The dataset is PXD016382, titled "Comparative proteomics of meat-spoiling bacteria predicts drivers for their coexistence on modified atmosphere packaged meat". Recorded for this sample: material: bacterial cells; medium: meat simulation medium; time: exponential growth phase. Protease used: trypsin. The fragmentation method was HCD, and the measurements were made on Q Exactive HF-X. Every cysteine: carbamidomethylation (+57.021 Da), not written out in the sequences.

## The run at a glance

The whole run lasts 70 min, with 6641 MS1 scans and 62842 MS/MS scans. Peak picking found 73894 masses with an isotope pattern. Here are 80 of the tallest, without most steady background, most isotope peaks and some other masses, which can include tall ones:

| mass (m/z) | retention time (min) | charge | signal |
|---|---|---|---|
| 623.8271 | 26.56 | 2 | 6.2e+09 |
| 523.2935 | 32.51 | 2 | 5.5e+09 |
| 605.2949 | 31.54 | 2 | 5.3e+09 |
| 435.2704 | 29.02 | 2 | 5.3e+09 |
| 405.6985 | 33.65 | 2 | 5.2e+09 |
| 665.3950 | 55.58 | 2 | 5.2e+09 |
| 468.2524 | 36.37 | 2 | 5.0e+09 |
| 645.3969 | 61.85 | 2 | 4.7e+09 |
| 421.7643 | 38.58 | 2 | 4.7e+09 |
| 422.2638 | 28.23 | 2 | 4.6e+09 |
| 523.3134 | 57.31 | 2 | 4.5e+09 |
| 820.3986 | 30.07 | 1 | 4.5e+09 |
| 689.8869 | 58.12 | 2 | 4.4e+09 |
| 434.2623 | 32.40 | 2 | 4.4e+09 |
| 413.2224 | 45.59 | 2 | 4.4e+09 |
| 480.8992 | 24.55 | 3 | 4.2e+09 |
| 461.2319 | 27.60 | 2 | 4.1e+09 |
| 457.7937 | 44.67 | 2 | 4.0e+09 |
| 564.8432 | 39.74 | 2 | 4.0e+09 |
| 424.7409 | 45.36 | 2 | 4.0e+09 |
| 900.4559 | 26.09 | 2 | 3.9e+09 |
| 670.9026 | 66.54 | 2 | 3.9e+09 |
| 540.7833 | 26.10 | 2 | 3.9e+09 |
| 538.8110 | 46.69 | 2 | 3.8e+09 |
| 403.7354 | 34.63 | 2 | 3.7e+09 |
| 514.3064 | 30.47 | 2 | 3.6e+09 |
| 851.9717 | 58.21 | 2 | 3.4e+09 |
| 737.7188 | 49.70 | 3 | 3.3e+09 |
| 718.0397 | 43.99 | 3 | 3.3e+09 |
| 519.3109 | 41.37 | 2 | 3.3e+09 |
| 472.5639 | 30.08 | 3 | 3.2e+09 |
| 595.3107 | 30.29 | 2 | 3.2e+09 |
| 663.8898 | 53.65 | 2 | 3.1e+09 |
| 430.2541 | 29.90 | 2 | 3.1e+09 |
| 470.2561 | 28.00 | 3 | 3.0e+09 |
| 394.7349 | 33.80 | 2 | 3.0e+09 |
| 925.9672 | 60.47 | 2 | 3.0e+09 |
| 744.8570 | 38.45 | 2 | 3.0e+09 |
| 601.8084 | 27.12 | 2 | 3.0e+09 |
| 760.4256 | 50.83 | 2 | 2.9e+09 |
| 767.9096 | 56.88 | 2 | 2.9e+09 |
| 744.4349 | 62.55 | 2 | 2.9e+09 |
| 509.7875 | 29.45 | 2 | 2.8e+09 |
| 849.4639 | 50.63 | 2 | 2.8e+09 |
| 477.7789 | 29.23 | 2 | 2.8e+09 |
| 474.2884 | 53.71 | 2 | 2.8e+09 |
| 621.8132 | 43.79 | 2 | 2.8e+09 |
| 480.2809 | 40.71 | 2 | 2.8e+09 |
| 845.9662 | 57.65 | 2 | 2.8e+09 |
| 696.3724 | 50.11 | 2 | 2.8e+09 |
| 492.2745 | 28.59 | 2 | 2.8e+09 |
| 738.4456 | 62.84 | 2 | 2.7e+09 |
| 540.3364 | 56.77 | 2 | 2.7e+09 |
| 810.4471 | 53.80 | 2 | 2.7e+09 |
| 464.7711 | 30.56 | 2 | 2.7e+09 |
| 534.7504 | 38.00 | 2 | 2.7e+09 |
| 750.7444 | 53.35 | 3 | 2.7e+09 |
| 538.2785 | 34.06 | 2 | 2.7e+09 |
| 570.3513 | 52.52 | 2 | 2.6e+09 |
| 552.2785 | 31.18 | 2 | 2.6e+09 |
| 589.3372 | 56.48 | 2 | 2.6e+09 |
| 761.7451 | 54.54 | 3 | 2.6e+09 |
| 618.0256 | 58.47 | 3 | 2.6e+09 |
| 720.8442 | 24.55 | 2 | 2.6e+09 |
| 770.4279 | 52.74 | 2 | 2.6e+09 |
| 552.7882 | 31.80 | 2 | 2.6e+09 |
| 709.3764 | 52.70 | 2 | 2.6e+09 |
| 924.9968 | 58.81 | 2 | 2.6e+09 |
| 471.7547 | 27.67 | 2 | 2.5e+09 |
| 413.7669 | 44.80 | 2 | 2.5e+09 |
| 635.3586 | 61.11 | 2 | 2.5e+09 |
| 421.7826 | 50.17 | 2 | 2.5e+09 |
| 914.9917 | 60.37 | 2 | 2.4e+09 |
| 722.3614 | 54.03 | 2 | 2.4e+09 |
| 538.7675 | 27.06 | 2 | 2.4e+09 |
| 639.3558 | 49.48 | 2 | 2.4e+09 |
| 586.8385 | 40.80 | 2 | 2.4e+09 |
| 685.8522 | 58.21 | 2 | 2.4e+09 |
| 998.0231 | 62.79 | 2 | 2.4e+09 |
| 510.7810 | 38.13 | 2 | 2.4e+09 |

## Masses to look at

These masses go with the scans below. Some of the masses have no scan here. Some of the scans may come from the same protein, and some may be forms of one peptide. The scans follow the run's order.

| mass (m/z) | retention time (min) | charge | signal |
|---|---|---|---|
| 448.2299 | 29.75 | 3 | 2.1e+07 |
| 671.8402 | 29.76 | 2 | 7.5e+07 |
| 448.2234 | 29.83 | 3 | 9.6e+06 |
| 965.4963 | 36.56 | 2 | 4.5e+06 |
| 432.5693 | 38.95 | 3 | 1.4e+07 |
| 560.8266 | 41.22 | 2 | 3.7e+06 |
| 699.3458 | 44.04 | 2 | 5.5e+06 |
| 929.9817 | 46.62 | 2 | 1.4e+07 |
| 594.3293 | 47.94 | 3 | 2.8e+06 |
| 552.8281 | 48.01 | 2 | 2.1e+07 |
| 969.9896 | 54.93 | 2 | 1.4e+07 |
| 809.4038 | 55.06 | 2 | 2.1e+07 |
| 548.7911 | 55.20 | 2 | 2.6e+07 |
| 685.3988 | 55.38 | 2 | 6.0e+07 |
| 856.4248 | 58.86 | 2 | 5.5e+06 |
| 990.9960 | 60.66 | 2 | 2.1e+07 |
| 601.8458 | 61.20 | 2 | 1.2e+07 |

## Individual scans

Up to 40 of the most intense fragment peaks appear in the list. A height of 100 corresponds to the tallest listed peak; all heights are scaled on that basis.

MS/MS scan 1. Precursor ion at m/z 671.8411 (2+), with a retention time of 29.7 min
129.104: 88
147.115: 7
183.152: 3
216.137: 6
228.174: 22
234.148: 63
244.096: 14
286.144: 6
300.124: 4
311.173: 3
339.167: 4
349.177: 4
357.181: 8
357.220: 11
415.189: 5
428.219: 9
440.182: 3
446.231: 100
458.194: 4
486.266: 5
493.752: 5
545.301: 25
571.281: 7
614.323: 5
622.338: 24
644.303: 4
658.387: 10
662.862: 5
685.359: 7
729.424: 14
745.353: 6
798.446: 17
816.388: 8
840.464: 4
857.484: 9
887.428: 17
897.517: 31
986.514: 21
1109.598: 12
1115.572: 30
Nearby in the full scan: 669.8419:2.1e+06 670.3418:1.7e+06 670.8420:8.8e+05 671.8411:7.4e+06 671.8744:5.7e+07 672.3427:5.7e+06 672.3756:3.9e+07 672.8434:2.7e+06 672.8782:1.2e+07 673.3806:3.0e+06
Peptide matches:
1. ENIVAATHCATR (90%)
Source protein: protein-N(pi)-phosphohistidine--sucrose phosphotransferase (RAK27_02515, A0AAW9JMA3)
Peak identities:
| m/z | ion |
|---|---|
| 887.428 | y8 |
| 244.096 | b2 |
| 816.388 | y7 |
| 357.181 | b3 |
| 745.353 | y6 |
| 493.752 | y9²⁺ |
| 644.303 | y5 |
Probably co-isolated: VKEEQAIVPDSK (2+, m/z 671.87): y1 147.115, b2 228.174, y2 234.148, y3 349.177, b3 357.220, y4 446.231, b4 486.266, y5 545.301, b5 614.323, y6 658.387, b6 685.359, y7 729.424, b7 798.446, y8 857.484, b8 897.517, b10 1109.598, y10 1115.572

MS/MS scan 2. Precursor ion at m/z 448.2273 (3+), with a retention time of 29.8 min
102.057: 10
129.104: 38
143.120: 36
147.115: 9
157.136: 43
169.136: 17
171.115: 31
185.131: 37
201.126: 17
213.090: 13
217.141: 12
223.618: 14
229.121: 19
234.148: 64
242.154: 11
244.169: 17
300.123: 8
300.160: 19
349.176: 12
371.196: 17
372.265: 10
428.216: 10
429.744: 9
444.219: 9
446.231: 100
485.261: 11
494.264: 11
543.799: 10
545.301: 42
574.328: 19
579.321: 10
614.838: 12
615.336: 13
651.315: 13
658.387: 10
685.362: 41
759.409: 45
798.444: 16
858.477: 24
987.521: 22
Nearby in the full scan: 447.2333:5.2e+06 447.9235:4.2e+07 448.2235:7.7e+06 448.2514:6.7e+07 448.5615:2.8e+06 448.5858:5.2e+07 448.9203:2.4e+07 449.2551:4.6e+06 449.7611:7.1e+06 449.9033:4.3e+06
Peptide matches:
1. ENIVAATHCATR (60%)
2. GALEYCTNKASK as its M+1 isotope (15%)
Source protein: protein-N(pi)-phosphohistidine--sucrose phosphotransferase (RAK27_02515, A0AAW9JMA3), if the peptide is right
Peak identities, assuming the first:
| m/z | ion |
|---|---|
| 102.057 | a1 |
| 444.219 | y8²⁺ |

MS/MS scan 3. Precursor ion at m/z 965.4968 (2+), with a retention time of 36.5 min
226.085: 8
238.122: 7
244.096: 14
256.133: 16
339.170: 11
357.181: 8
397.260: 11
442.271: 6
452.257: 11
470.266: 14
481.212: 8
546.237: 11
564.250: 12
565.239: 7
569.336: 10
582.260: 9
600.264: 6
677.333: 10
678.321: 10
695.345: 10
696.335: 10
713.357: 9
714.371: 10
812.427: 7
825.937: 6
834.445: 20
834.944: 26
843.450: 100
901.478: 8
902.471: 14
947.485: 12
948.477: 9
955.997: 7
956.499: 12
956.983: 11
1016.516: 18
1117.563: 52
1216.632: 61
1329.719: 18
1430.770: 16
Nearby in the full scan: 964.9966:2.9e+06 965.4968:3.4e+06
Peptide matches:
1. ENPGTTIVTNSTTSEHLK as its M+1 isotope (99%)
Source protein: Phosphomannomutase/phosphoglucomutase (RAK27_15555, A0AAW9K5Q0)
Peak identities:
| m/z | ion |
|---|---|
| 843.450 | y16²⁺ |
| 1216.632 | y11 |
| 1117.563 | y10 |
| 834.944 | y16-NH3²⁺ |
| 834.445 | y16-H2O²⁺ |
| 1016.516 | y9 |
| 1329.719 | y12 |
| 256.133 | int PGT |
| 1430.770 | y13 |
| 470.266 | int PGTTI |
| 902.471 | y8 |
| 244.096 | b2 |
| 956.499 | parent-H2O²⁺ isotope |
| 397.260 | y3 |
| 695.345 | b7-H2O |
| 569.336 | int PGTTIV |
| 696.335 | b7-NH3 |
| 582.260 | b6-H2O |
| 713.357 | b7 |
| 357.181 | int PGTT |
| 481.212 | b5-H2O |
| 226.085 | b2-H2O |
| 238.122 | int PGT-H2O |
| 955.997 | parent-H2O²⁺ |
| 812.427 | b8 |

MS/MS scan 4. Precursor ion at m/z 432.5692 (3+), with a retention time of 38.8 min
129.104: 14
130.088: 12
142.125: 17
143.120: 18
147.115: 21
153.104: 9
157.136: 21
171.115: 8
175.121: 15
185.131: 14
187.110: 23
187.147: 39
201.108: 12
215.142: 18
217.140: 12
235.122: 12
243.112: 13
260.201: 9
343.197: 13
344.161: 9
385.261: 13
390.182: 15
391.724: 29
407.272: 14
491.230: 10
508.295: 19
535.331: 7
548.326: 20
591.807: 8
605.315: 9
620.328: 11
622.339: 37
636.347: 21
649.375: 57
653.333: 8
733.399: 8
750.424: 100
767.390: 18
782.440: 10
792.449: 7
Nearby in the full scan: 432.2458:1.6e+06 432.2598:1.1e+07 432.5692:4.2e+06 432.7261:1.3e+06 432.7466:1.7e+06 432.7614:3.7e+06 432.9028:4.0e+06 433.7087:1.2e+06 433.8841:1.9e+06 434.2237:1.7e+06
Peptide matches:
1. LAVDDPHYPIR (99%)
Source protein: Phosphomannomutase/phosphoglucomutase (RAK27_15555, A0AAW9K5Q0)
Peak identities:
| m/z | ion |
|---|---|
| 391.724 | y6²⁺ |
| 157.136 | a2 |
| 548.326 | y4 |
| 175.121 | y1 |
| 185.131 | b2 |
| 385.261 | y3 |
| 343.197 | y5²⁺ |
| 782.440 | y6 |
| 591.807 | y10²⁺ |

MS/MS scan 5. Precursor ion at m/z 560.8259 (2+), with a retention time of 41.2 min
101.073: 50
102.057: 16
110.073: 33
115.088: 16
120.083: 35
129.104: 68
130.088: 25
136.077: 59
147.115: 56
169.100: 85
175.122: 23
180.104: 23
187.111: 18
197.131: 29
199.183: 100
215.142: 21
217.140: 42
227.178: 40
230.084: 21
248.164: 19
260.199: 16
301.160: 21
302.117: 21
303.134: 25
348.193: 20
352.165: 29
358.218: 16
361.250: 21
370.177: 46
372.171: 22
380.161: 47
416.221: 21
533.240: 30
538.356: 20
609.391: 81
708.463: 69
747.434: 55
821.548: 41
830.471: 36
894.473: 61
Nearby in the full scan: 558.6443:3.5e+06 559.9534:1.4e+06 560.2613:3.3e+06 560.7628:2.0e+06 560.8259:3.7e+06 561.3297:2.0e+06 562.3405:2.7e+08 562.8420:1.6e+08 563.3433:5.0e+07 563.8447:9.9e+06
Peptide matches:
1. ILM[Oxidation]TDAVLTK (99%)
Source protein: Phosphomannomutase/phosphoglucomutase (RAK27_15555, A0AAW9K5Q0)
Peak identities:
| m/z | ion |
|---|---|
| 199.183 | a2 |
| 129.104 | y1-H2O |
| 894.473 | y8 |
| 147.115 | y1 |
| 747.434 | y7 |
| 227.178 | b2 |
| 830.471 | y8-CH4SO |
| 130.088 | y1-NH3 |
| 361.250 | y3 |
| 248.164 | y2 |

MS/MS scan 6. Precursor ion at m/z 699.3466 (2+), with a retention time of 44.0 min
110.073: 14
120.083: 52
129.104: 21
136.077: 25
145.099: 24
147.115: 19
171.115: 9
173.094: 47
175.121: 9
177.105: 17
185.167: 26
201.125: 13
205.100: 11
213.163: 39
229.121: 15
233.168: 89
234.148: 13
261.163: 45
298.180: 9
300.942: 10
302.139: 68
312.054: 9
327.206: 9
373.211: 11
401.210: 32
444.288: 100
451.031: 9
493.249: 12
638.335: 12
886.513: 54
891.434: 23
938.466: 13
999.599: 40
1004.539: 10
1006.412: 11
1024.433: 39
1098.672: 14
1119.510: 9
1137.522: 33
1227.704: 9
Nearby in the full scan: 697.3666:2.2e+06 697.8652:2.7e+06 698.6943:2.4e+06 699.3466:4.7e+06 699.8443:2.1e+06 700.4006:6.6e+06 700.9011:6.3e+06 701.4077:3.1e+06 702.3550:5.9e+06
Peptide matches: unidentified

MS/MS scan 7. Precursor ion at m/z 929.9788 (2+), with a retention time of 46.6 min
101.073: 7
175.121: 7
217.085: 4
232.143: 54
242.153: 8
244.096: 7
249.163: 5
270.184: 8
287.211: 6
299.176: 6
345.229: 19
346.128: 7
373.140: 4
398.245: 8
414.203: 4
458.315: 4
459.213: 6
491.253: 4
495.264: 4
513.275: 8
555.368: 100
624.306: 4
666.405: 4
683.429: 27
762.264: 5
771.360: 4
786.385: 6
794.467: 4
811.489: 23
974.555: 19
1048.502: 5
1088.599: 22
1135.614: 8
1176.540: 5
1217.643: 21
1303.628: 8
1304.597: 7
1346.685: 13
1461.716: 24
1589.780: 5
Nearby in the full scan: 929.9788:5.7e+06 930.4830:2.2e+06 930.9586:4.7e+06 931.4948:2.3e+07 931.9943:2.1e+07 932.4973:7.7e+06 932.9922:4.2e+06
Peptide matches:
1. VGIQDEENYQQPLLGR (99%)
Source protein: Phosphomannomutase/phosphoglucomutase (RAK27_15555, A0AAW9K5Q0)
Peak identities:
| m/z | ion |
|---|---|
| 555.368 | y5 |
| 232.143 | y2 |
| 683.429 | y6 |
| 1461.716 | y12 |
| 811.489 | y7 |
| 1088.599 | y9 |
| 1217.643 | y10 |
| 345.229 | y3 |
| 974.555 | y8 |
| 1346.685 | y11 |
| 398.245 | b4 |
| 270.184 | b3 |
| 513.275 | b5 |
| 242.153 | int IQ |
| 244.096 | int QD |
| 175.121 | y1 |
| 101.073 | immonium Q |
| 1304.597 | b11 |
| 299.176 | int GIQ |
| 786.385 | y13-H2O²⁺ |
| 1589.780 | y13 |
| 1176.540 | b10 |
| 458.315 | y4 |
| 771.360 | b7 |
| 794.467 | y7-NH3 |
| 666.405 | y6-NH3 |
| 624.306 | b6-H2O |
| 373.140 | int QDE |
| 414.203 | int GIQD |
| 495.264 | b5-H2O |

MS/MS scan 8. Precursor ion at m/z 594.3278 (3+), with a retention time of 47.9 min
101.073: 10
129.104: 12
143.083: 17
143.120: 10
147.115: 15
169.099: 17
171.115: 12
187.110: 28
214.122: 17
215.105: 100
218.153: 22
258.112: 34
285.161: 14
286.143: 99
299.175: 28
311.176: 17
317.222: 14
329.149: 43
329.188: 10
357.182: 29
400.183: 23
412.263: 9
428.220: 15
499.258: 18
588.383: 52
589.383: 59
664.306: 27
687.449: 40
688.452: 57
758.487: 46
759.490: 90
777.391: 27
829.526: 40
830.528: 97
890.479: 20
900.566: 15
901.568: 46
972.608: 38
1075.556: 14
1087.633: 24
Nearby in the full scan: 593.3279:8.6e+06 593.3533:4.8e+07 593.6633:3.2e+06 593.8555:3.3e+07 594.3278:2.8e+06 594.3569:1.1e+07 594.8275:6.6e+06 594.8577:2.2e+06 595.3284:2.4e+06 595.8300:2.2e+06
Peptide matches: no confident match

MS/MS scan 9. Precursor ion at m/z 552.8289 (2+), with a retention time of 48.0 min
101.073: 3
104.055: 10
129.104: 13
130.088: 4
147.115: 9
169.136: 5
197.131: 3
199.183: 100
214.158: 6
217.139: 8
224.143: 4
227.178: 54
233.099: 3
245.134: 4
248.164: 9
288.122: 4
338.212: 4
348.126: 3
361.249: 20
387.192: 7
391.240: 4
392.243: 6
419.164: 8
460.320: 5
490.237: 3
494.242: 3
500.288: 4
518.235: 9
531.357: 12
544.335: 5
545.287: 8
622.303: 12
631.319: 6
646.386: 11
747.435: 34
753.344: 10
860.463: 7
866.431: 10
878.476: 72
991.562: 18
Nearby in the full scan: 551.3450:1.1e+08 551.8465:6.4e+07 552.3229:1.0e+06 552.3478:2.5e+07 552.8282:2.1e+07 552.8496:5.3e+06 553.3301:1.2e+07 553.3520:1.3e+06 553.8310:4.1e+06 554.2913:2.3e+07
Against scan 5, this peptide measures about 15.99 Da lighter. The peaks in common include scan 5's b2, y1, y2, y3 and y7. Moved by the same mass: scan 5's y8 to 878.476.
Peptide matches:
1. ILMTDAVLTK (99%)
Source protein: Phosphomannomutase/phosphoglucomutase (RAK27_15555, A0AAW9K5Q0)
Peak identities:
| m/z | ion |
|---|---|
| 199.183 | a2 |
| 878.476 | y8 |
| 227.178 | b2 |
| 747.435 | y7 |
| 361.249 | y3 |
| 991.562 | y9 |
| 129.104 | y1-H2O |
| 531.357 | y5 |
| 646.386 | y6 |
| 104.055 | immonium M |
| 248.164 | y2 |
| 147.115 | y1 |
| 419.164 | int MTDA |
| 217.139 | int LM-CO |
| 860.463 | y8-H2O |
| 387.192 | int TDAV |
| 460.320 | y4 |
| 288.122 | int TDA |
| 130.088 | y1-NH3 |
| 245.134 | int LM |
| 233.099 | int MT |
| 348.126 | int MTD |

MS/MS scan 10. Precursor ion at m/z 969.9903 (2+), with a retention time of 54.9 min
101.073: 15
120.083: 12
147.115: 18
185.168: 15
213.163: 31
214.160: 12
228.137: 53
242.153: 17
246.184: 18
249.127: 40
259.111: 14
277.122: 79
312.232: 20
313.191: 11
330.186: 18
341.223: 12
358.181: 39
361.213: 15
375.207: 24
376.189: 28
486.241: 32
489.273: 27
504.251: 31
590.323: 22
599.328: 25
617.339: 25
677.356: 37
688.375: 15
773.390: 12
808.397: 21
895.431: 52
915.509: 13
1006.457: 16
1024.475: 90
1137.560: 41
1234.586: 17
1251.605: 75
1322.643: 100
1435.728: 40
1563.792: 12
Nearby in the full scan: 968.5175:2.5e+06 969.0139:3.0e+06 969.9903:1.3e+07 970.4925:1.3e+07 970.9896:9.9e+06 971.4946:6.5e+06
Peptide matches:
1. EFVQLANIESMSTQDVK (99%)
Source protein: protein-N(pi)-phosphohistidine--sucrose phosphotransferase (RAK27_02515, A0AAW9JMA3)
Peak identities:
| m/z | ion |
|---|---|
| 1322.643 | y12 |
| 1024.475 | y9 |
| 277.122 | b2 |
| 1251.605 | y11 |
| 228.137 | int VQ |
| 895.431 | y8 |
| 1137.560 | y10 |
| 1435.728 | y13 |
| 249.127 | a2 |
| 358.181 | b3-H2O |
| 677.356 | y6 |
| 486.241 | b4-H2O |
| 504.251 | b4 |
| 376.189 | b3 |
| 489.273 | y4 |
| 599.328 | b5-H2O |
| 617.339 | b5 |
| 375.207 | int FVQ |
| 590.323 | y5 |
| 808.397 | y7 |
| 246.184 | y2 |
| 147.115 | y1 |
| 1234.586 | y11-NH3 |
| 242.153 | int QL |
| 1006.457 | y9-H2O |
| 361.213 | y3 |
| 688.375 | b6 |
| 101.073 | immonium Q |
| 259.111 | b2-H2O |
| 915.509 | b8 |
| 341.223 | int VQL |
| 120.083 | immonium F |
| 773.390 | y14-H2O²⁺ |
| 214.160 | int QL-CO |
| 1563.792 | y14 |
| 313.191 | int QLA |

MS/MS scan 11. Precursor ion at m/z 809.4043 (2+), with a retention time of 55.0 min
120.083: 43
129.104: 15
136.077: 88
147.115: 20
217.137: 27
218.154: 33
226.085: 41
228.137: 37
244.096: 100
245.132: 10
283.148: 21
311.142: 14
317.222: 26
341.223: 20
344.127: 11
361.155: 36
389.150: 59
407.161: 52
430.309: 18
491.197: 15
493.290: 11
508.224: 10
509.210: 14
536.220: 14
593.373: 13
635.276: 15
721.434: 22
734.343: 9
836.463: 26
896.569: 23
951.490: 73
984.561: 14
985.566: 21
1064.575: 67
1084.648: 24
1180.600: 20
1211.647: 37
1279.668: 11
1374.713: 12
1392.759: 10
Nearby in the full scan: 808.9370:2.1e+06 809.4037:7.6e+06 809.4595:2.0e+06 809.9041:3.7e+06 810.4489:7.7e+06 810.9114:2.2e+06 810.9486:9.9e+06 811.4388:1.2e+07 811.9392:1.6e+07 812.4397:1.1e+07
Peptide matches:
1. ENYFLDDGAYLVAK (99%)
Source protein: Phosphomannomutase/phosphoglucomutase (RAK27_15555, A0AAW9K5Q0)
Peak identities:
| m/z | ion |
|---|---|
| 244.096 | b2 |
| 136.077 | immonium Y |
| 951.490 | y9 |
| 1064.575 | y10 |
| 389.150 | b3-H2O |
| 407.161 | b3 |
| 120.083 | immonium F |
| 226.085 | b2-H2O |
| 1211.647 | y11 |
| 218.154 | y2 |
| 836.463 | y8 |
| 317.222 | y3 |
| 721.434 | y7 |
| 283.148 | int YF-CO |
| 147.115 | y1 |
| 430.309 | y4 |
| 129.104 | y1-H2O |
| 311.142 | int YF |
| 536.220 | b4-H2O |
| 593.373 | y5 |
| 1374.713 | y12 |

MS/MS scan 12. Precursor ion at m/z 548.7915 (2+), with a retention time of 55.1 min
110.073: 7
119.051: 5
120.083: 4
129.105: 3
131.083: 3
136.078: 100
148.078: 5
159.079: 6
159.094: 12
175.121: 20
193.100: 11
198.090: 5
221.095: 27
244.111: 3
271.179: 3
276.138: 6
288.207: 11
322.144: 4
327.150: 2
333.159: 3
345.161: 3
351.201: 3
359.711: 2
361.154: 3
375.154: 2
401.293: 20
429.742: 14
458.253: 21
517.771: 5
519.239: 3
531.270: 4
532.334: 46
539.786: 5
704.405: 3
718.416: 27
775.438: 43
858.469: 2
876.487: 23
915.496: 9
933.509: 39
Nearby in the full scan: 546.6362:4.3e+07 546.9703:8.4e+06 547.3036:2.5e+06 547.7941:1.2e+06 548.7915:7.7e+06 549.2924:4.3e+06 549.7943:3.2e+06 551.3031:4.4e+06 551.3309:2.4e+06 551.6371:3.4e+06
Peptide matches:
1. YGTGWMLLR (99%)
Source protein: Phosphomannomutase/phosphoglucomutase (RAK27_15555, A0AAW9K5Q0)
Peak identities:
| m/z | ion |
|---|---|
| 136.078 | immonium Y |
| 532.334 | y4 |
| 775.438 | y6 |
| 933.509 | y8 |
| 718.416 | y5 |
| 221.095 | b2 |
| 876.487 | y7 |
| 458.253 | y8-H2O²⁺ |
| 175.121 | y1 |
| 401.293 | y3 |
| 429.742 | y7-H2O²⁺ |
| 159.094 | immonium W |
| 193.100 | a2 |
| 288.207 | y2 |
| 915.496 | y8-H2O |
| 159.079 | int GT |
| 539.786 | parent-H2O²⁺ |
| 322.144 | b3 |
| 244.111 | int GW |
| 351.201 | y5-NH3²⁺ |
| 361.154 | b4-H2O |
| 345.161 | int TGW |
| 271.179 | y2-NH3 |
| 131.083 | int GT-CO |
| 327.150 | int TGW-H2O |
| 375.154 | int GWM |
| 858.469 | y7-H2O |
| 359.711 | y5²⁺ |

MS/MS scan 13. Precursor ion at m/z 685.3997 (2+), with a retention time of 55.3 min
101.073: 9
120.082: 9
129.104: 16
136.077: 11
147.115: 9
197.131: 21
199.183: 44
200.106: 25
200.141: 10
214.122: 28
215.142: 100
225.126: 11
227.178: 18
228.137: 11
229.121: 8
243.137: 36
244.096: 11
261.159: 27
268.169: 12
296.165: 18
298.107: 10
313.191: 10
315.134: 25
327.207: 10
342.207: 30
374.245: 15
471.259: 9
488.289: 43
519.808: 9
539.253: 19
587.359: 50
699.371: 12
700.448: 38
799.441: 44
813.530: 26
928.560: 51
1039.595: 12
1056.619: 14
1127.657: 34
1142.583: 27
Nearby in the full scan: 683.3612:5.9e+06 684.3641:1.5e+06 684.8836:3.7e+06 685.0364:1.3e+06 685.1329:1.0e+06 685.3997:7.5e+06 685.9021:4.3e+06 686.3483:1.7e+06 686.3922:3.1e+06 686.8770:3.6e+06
Peptide matches:
1. EIAQDLLVNLGGK (99%)
Source protein: protein-N(pi)-phosphohistidine--sucrose phosphotransferase (RAK27_02515, A0AAW9JMA3)
Peak identities:
| m/z | ion |
|---|---|
| 215.142 | a2 |
| 928.560 | y9 |
| 587.359 | y6 |
| 199.183 | int LL-CO |
| 488.289 | y5 |
| 700.448 | y7 |
| 243.137 | b2 |
| 1127.657 | y11 |
| 342.207 | int DLL |
| 214.122 | int VN |
| 261.159 | y3 |
| 813.530 | y8 |
| 315.134 | int AQD |
| 200.106 | int AQ |
| 539.253 | b5-H2O |
| 296.165 | b3-H2O |
| 227.178 | int LL |
| 129.104 | y1-H2O |
| 374.245 | y4 |
| 1056.619 | y10 |
| 1039.595 | y10-NH3 |
| 225.126 | b2-H2O |
| 228.137 | int NL |
| 244.096 | int QD |
| 327.207 | int LVN |
| 313.191 | int IAQ |
| 200.141 | int NL-CO |
| 147.115 | y1 |
| 519.808 | y10-H2O²⁺ |
| 471.259 | y5-NH3 |
| 101.073 | immonium Q |
| 229.121 | int DL |

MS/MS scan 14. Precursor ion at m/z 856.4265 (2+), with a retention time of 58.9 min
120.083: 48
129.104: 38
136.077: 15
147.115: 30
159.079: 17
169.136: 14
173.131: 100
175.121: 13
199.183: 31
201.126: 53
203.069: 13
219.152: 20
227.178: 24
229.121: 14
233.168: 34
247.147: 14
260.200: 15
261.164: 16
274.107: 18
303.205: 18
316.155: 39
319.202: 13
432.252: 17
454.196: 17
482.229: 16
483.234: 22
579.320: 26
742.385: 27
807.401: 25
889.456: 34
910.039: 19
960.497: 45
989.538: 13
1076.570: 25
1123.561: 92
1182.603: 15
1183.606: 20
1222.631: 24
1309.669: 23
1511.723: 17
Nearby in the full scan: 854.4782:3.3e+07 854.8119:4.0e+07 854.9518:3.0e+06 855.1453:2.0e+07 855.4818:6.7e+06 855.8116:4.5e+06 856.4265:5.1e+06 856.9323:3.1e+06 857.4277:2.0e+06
Peptide matches:
1. SLDSSVYAFYFEGVK (99%)
Source protein: Uncharacterized protein (RAK27_04575, A0AAW9JNB9)
Peak identities:
| m/z | ion |
|---|---|
| 173.131 | a2 |
| 1123.561 | y9 |
| 201.126 | b2 |
| 120.083 | immonium F |
| 960.497 | y8 |
| 316.155 | b3 |
| 129.104 | y1-H2O |
| 889.456 | y7 |
| 147.115 | y1 |
| 742.385 | y6 |
| 579.320 | y5 |
| 1222.631 | y10 |
| 1309.669 | y11 |
| 303.205 | y3 |
| 1511.723 | y13 |
| 432.252 | y4 |
| 136.077 | immonium Y |
| 229.121 | int LD |
| 203.069 | int DS |

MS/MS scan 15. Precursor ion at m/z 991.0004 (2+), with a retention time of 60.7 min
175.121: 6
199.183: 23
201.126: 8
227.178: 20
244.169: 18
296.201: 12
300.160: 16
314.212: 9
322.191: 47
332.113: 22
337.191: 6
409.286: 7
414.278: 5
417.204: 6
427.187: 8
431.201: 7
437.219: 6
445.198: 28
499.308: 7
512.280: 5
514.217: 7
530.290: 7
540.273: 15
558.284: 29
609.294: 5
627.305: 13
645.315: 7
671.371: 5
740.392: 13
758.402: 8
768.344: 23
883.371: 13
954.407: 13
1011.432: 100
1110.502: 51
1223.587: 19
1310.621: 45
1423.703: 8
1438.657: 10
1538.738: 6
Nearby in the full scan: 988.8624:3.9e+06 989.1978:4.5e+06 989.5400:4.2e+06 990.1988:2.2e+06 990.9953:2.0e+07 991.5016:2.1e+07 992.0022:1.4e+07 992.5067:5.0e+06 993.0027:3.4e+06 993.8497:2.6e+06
Peptide matches:
1. ILSEDISLVGADAMEDFR (99%)
Source protein: Phosphomannomutase/phosphoglucomutase (RAK27_15555, A0AAW9K5Q0)
Peak identities:
| m/z | ion |
|---|---|
| 1011.432 | y9 |
| 1110.502 | y10 |
| 322.191 | y2 |
| 1310.621 | y12 |
| 558.284 | b5 |
| 445.198 | int LSED |
| 199.183 | a2 |
| 768.344 | y6 |
| 332.113 | int SED |
| 227.178 | b2 |
| 1223.587 | y11 |
| 540.273 | b5-H2O |
| 954.407 | y8 |
| 740.392 | b7-H2O |
| 883.371 | y7 |
| 296.201 | b3-H2O |
| 314.212 | b3 |
| 758.402 | b7 |
| 1423.703 | y13 |
| 201.126 | int LS |
| 530.290 | a5 |
| 175.121 | y1 |
| 437.219 | y3 |
| 1538.738 | y14 |
| 671.371 | b6 |
Probably co-isolated: EGLMICCEEAFLDGIPK (2+, m/z 991.47): y2 244.169, b3 300.160, y4 414.278, b4 431.201, y12 1438.657

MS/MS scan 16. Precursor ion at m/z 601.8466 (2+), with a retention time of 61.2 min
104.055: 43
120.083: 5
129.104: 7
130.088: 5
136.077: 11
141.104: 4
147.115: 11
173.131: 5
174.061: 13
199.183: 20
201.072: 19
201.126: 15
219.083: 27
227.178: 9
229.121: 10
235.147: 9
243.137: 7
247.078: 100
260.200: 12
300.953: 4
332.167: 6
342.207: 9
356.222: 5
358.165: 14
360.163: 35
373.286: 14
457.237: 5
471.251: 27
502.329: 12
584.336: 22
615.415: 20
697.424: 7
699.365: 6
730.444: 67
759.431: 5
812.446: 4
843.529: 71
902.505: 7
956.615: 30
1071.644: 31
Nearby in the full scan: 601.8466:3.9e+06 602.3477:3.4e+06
Peptide matches:
1. LDDILEMLLK (90%)
Source protein: BglG family transcription antiterminator (RAK27_10715, A0AAW9K3M3)
Peak identities:
| m/z | ion |
|---|---|
| 104.055 | immonium M |
| 201.126 | a2 |
| 373.286 | y3 |
| 260.200 | y2 |
| 147.115 | y1 |
| 229.121 | b2 |
| 129.104 | y1-H2O |
| 699.365 | b6 |
| 130.088 | y1-NH3 |
| 457.237 | b4 |

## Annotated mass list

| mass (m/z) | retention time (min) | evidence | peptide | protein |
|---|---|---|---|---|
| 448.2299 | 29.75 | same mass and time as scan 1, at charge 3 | ENIVAATHCATR | protein-N(pi)-phosphohistidine--sucrose phosphotransferase (A0AAW9JMA3) |
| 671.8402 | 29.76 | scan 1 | ENIVAATHCATR | protein-N(pi)-phosphohistidine--sucrose phosphotransferase (A0AAW9JMA3) |
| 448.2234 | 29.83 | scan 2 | ENIVAATHCATR (uncertain) | protein-N(pi)-phosphohistidine--sucrose phosphotransferase (A0AAW9JMA3), if the peptide is right |
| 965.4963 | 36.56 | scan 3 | ENPGTTIVTNSTTSEHLK as its M+1 isotope | Phosphomannomutase/phosphoglucomutase (A0AAW9K5Q0) |
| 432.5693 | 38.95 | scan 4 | LAVDDPHYPIR | Phosphomannomutase/phosphoglucomutase (A0AAW9K5Q0) |
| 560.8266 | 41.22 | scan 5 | ILM[Oxidation]TDAVLTK | Phosphomannomutase/phosphoglucomutase (A0AAW9K5Q0) |
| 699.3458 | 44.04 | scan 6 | unknown | - |
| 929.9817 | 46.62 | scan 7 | VGIQDEENYQQPLLGR | Phosphomannomutase/phosphoglucomutase (A0AAW9K5Q0) |
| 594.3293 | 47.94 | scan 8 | unknown | - |
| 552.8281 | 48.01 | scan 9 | ILMTDAVLTK | Phosphomannomutase/phosphoglucomutase (A0AAW9K5Q0) |
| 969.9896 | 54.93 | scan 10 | EFVQLANIESMSTQDVK | protein-N(pi)-phosphohistidine--sucrose phosphotransferase (A0AAW9JMA3) |
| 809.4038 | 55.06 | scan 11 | ENYFLDDGAYLVAK | Phosphomannomutase/phosphoglucomutase (A0AAW9K5Q0) |
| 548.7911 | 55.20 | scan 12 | YGTGWMLLR | Phosphomannomutase/phosphoglucomutase (A0AAW9K5Q0) |
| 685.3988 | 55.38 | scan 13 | EIAQDLLVNLGGK | protein-N(pi)-phosphohistidine--sucrose phosphotransferase (A0AAW9JMA3) |
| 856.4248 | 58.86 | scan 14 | SLDSSVYAFYFEGVK | Uncharacterized protein (A0AAW9JNB9) |
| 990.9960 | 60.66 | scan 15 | ILSEDISLVGADAMEDFR | Phosphomannomutase/phosphoglucomutase (A0AAW9K5Q0) |
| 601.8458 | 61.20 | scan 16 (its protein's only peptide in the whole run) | LDDILEMLLK | BglG family transcription antiterminator (A0AAW9K3M3) (rests on one peptide) |

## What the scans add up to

- Scans 1, 10 and 13: 3 peptides of protein-N(pi)-phosphohistidine--sucrose phosphotransferase (RAK27_02515, A0AAW9JMA3). These scans cover residues 5-29 and 76-92 of its 478 residues. Scan 2 may belong here too.
- Scans 3, 4, 5, 7, 9, 11, 12 and 15: 7 peptides of Phosphomannomutase/phosphoglucomutase (RAK27_15555, A0AAW9K5Q0). These scans cover residues 54-64, 187-202, 304-321, 369-392, 417-434 and 461-469 of its 511 residues.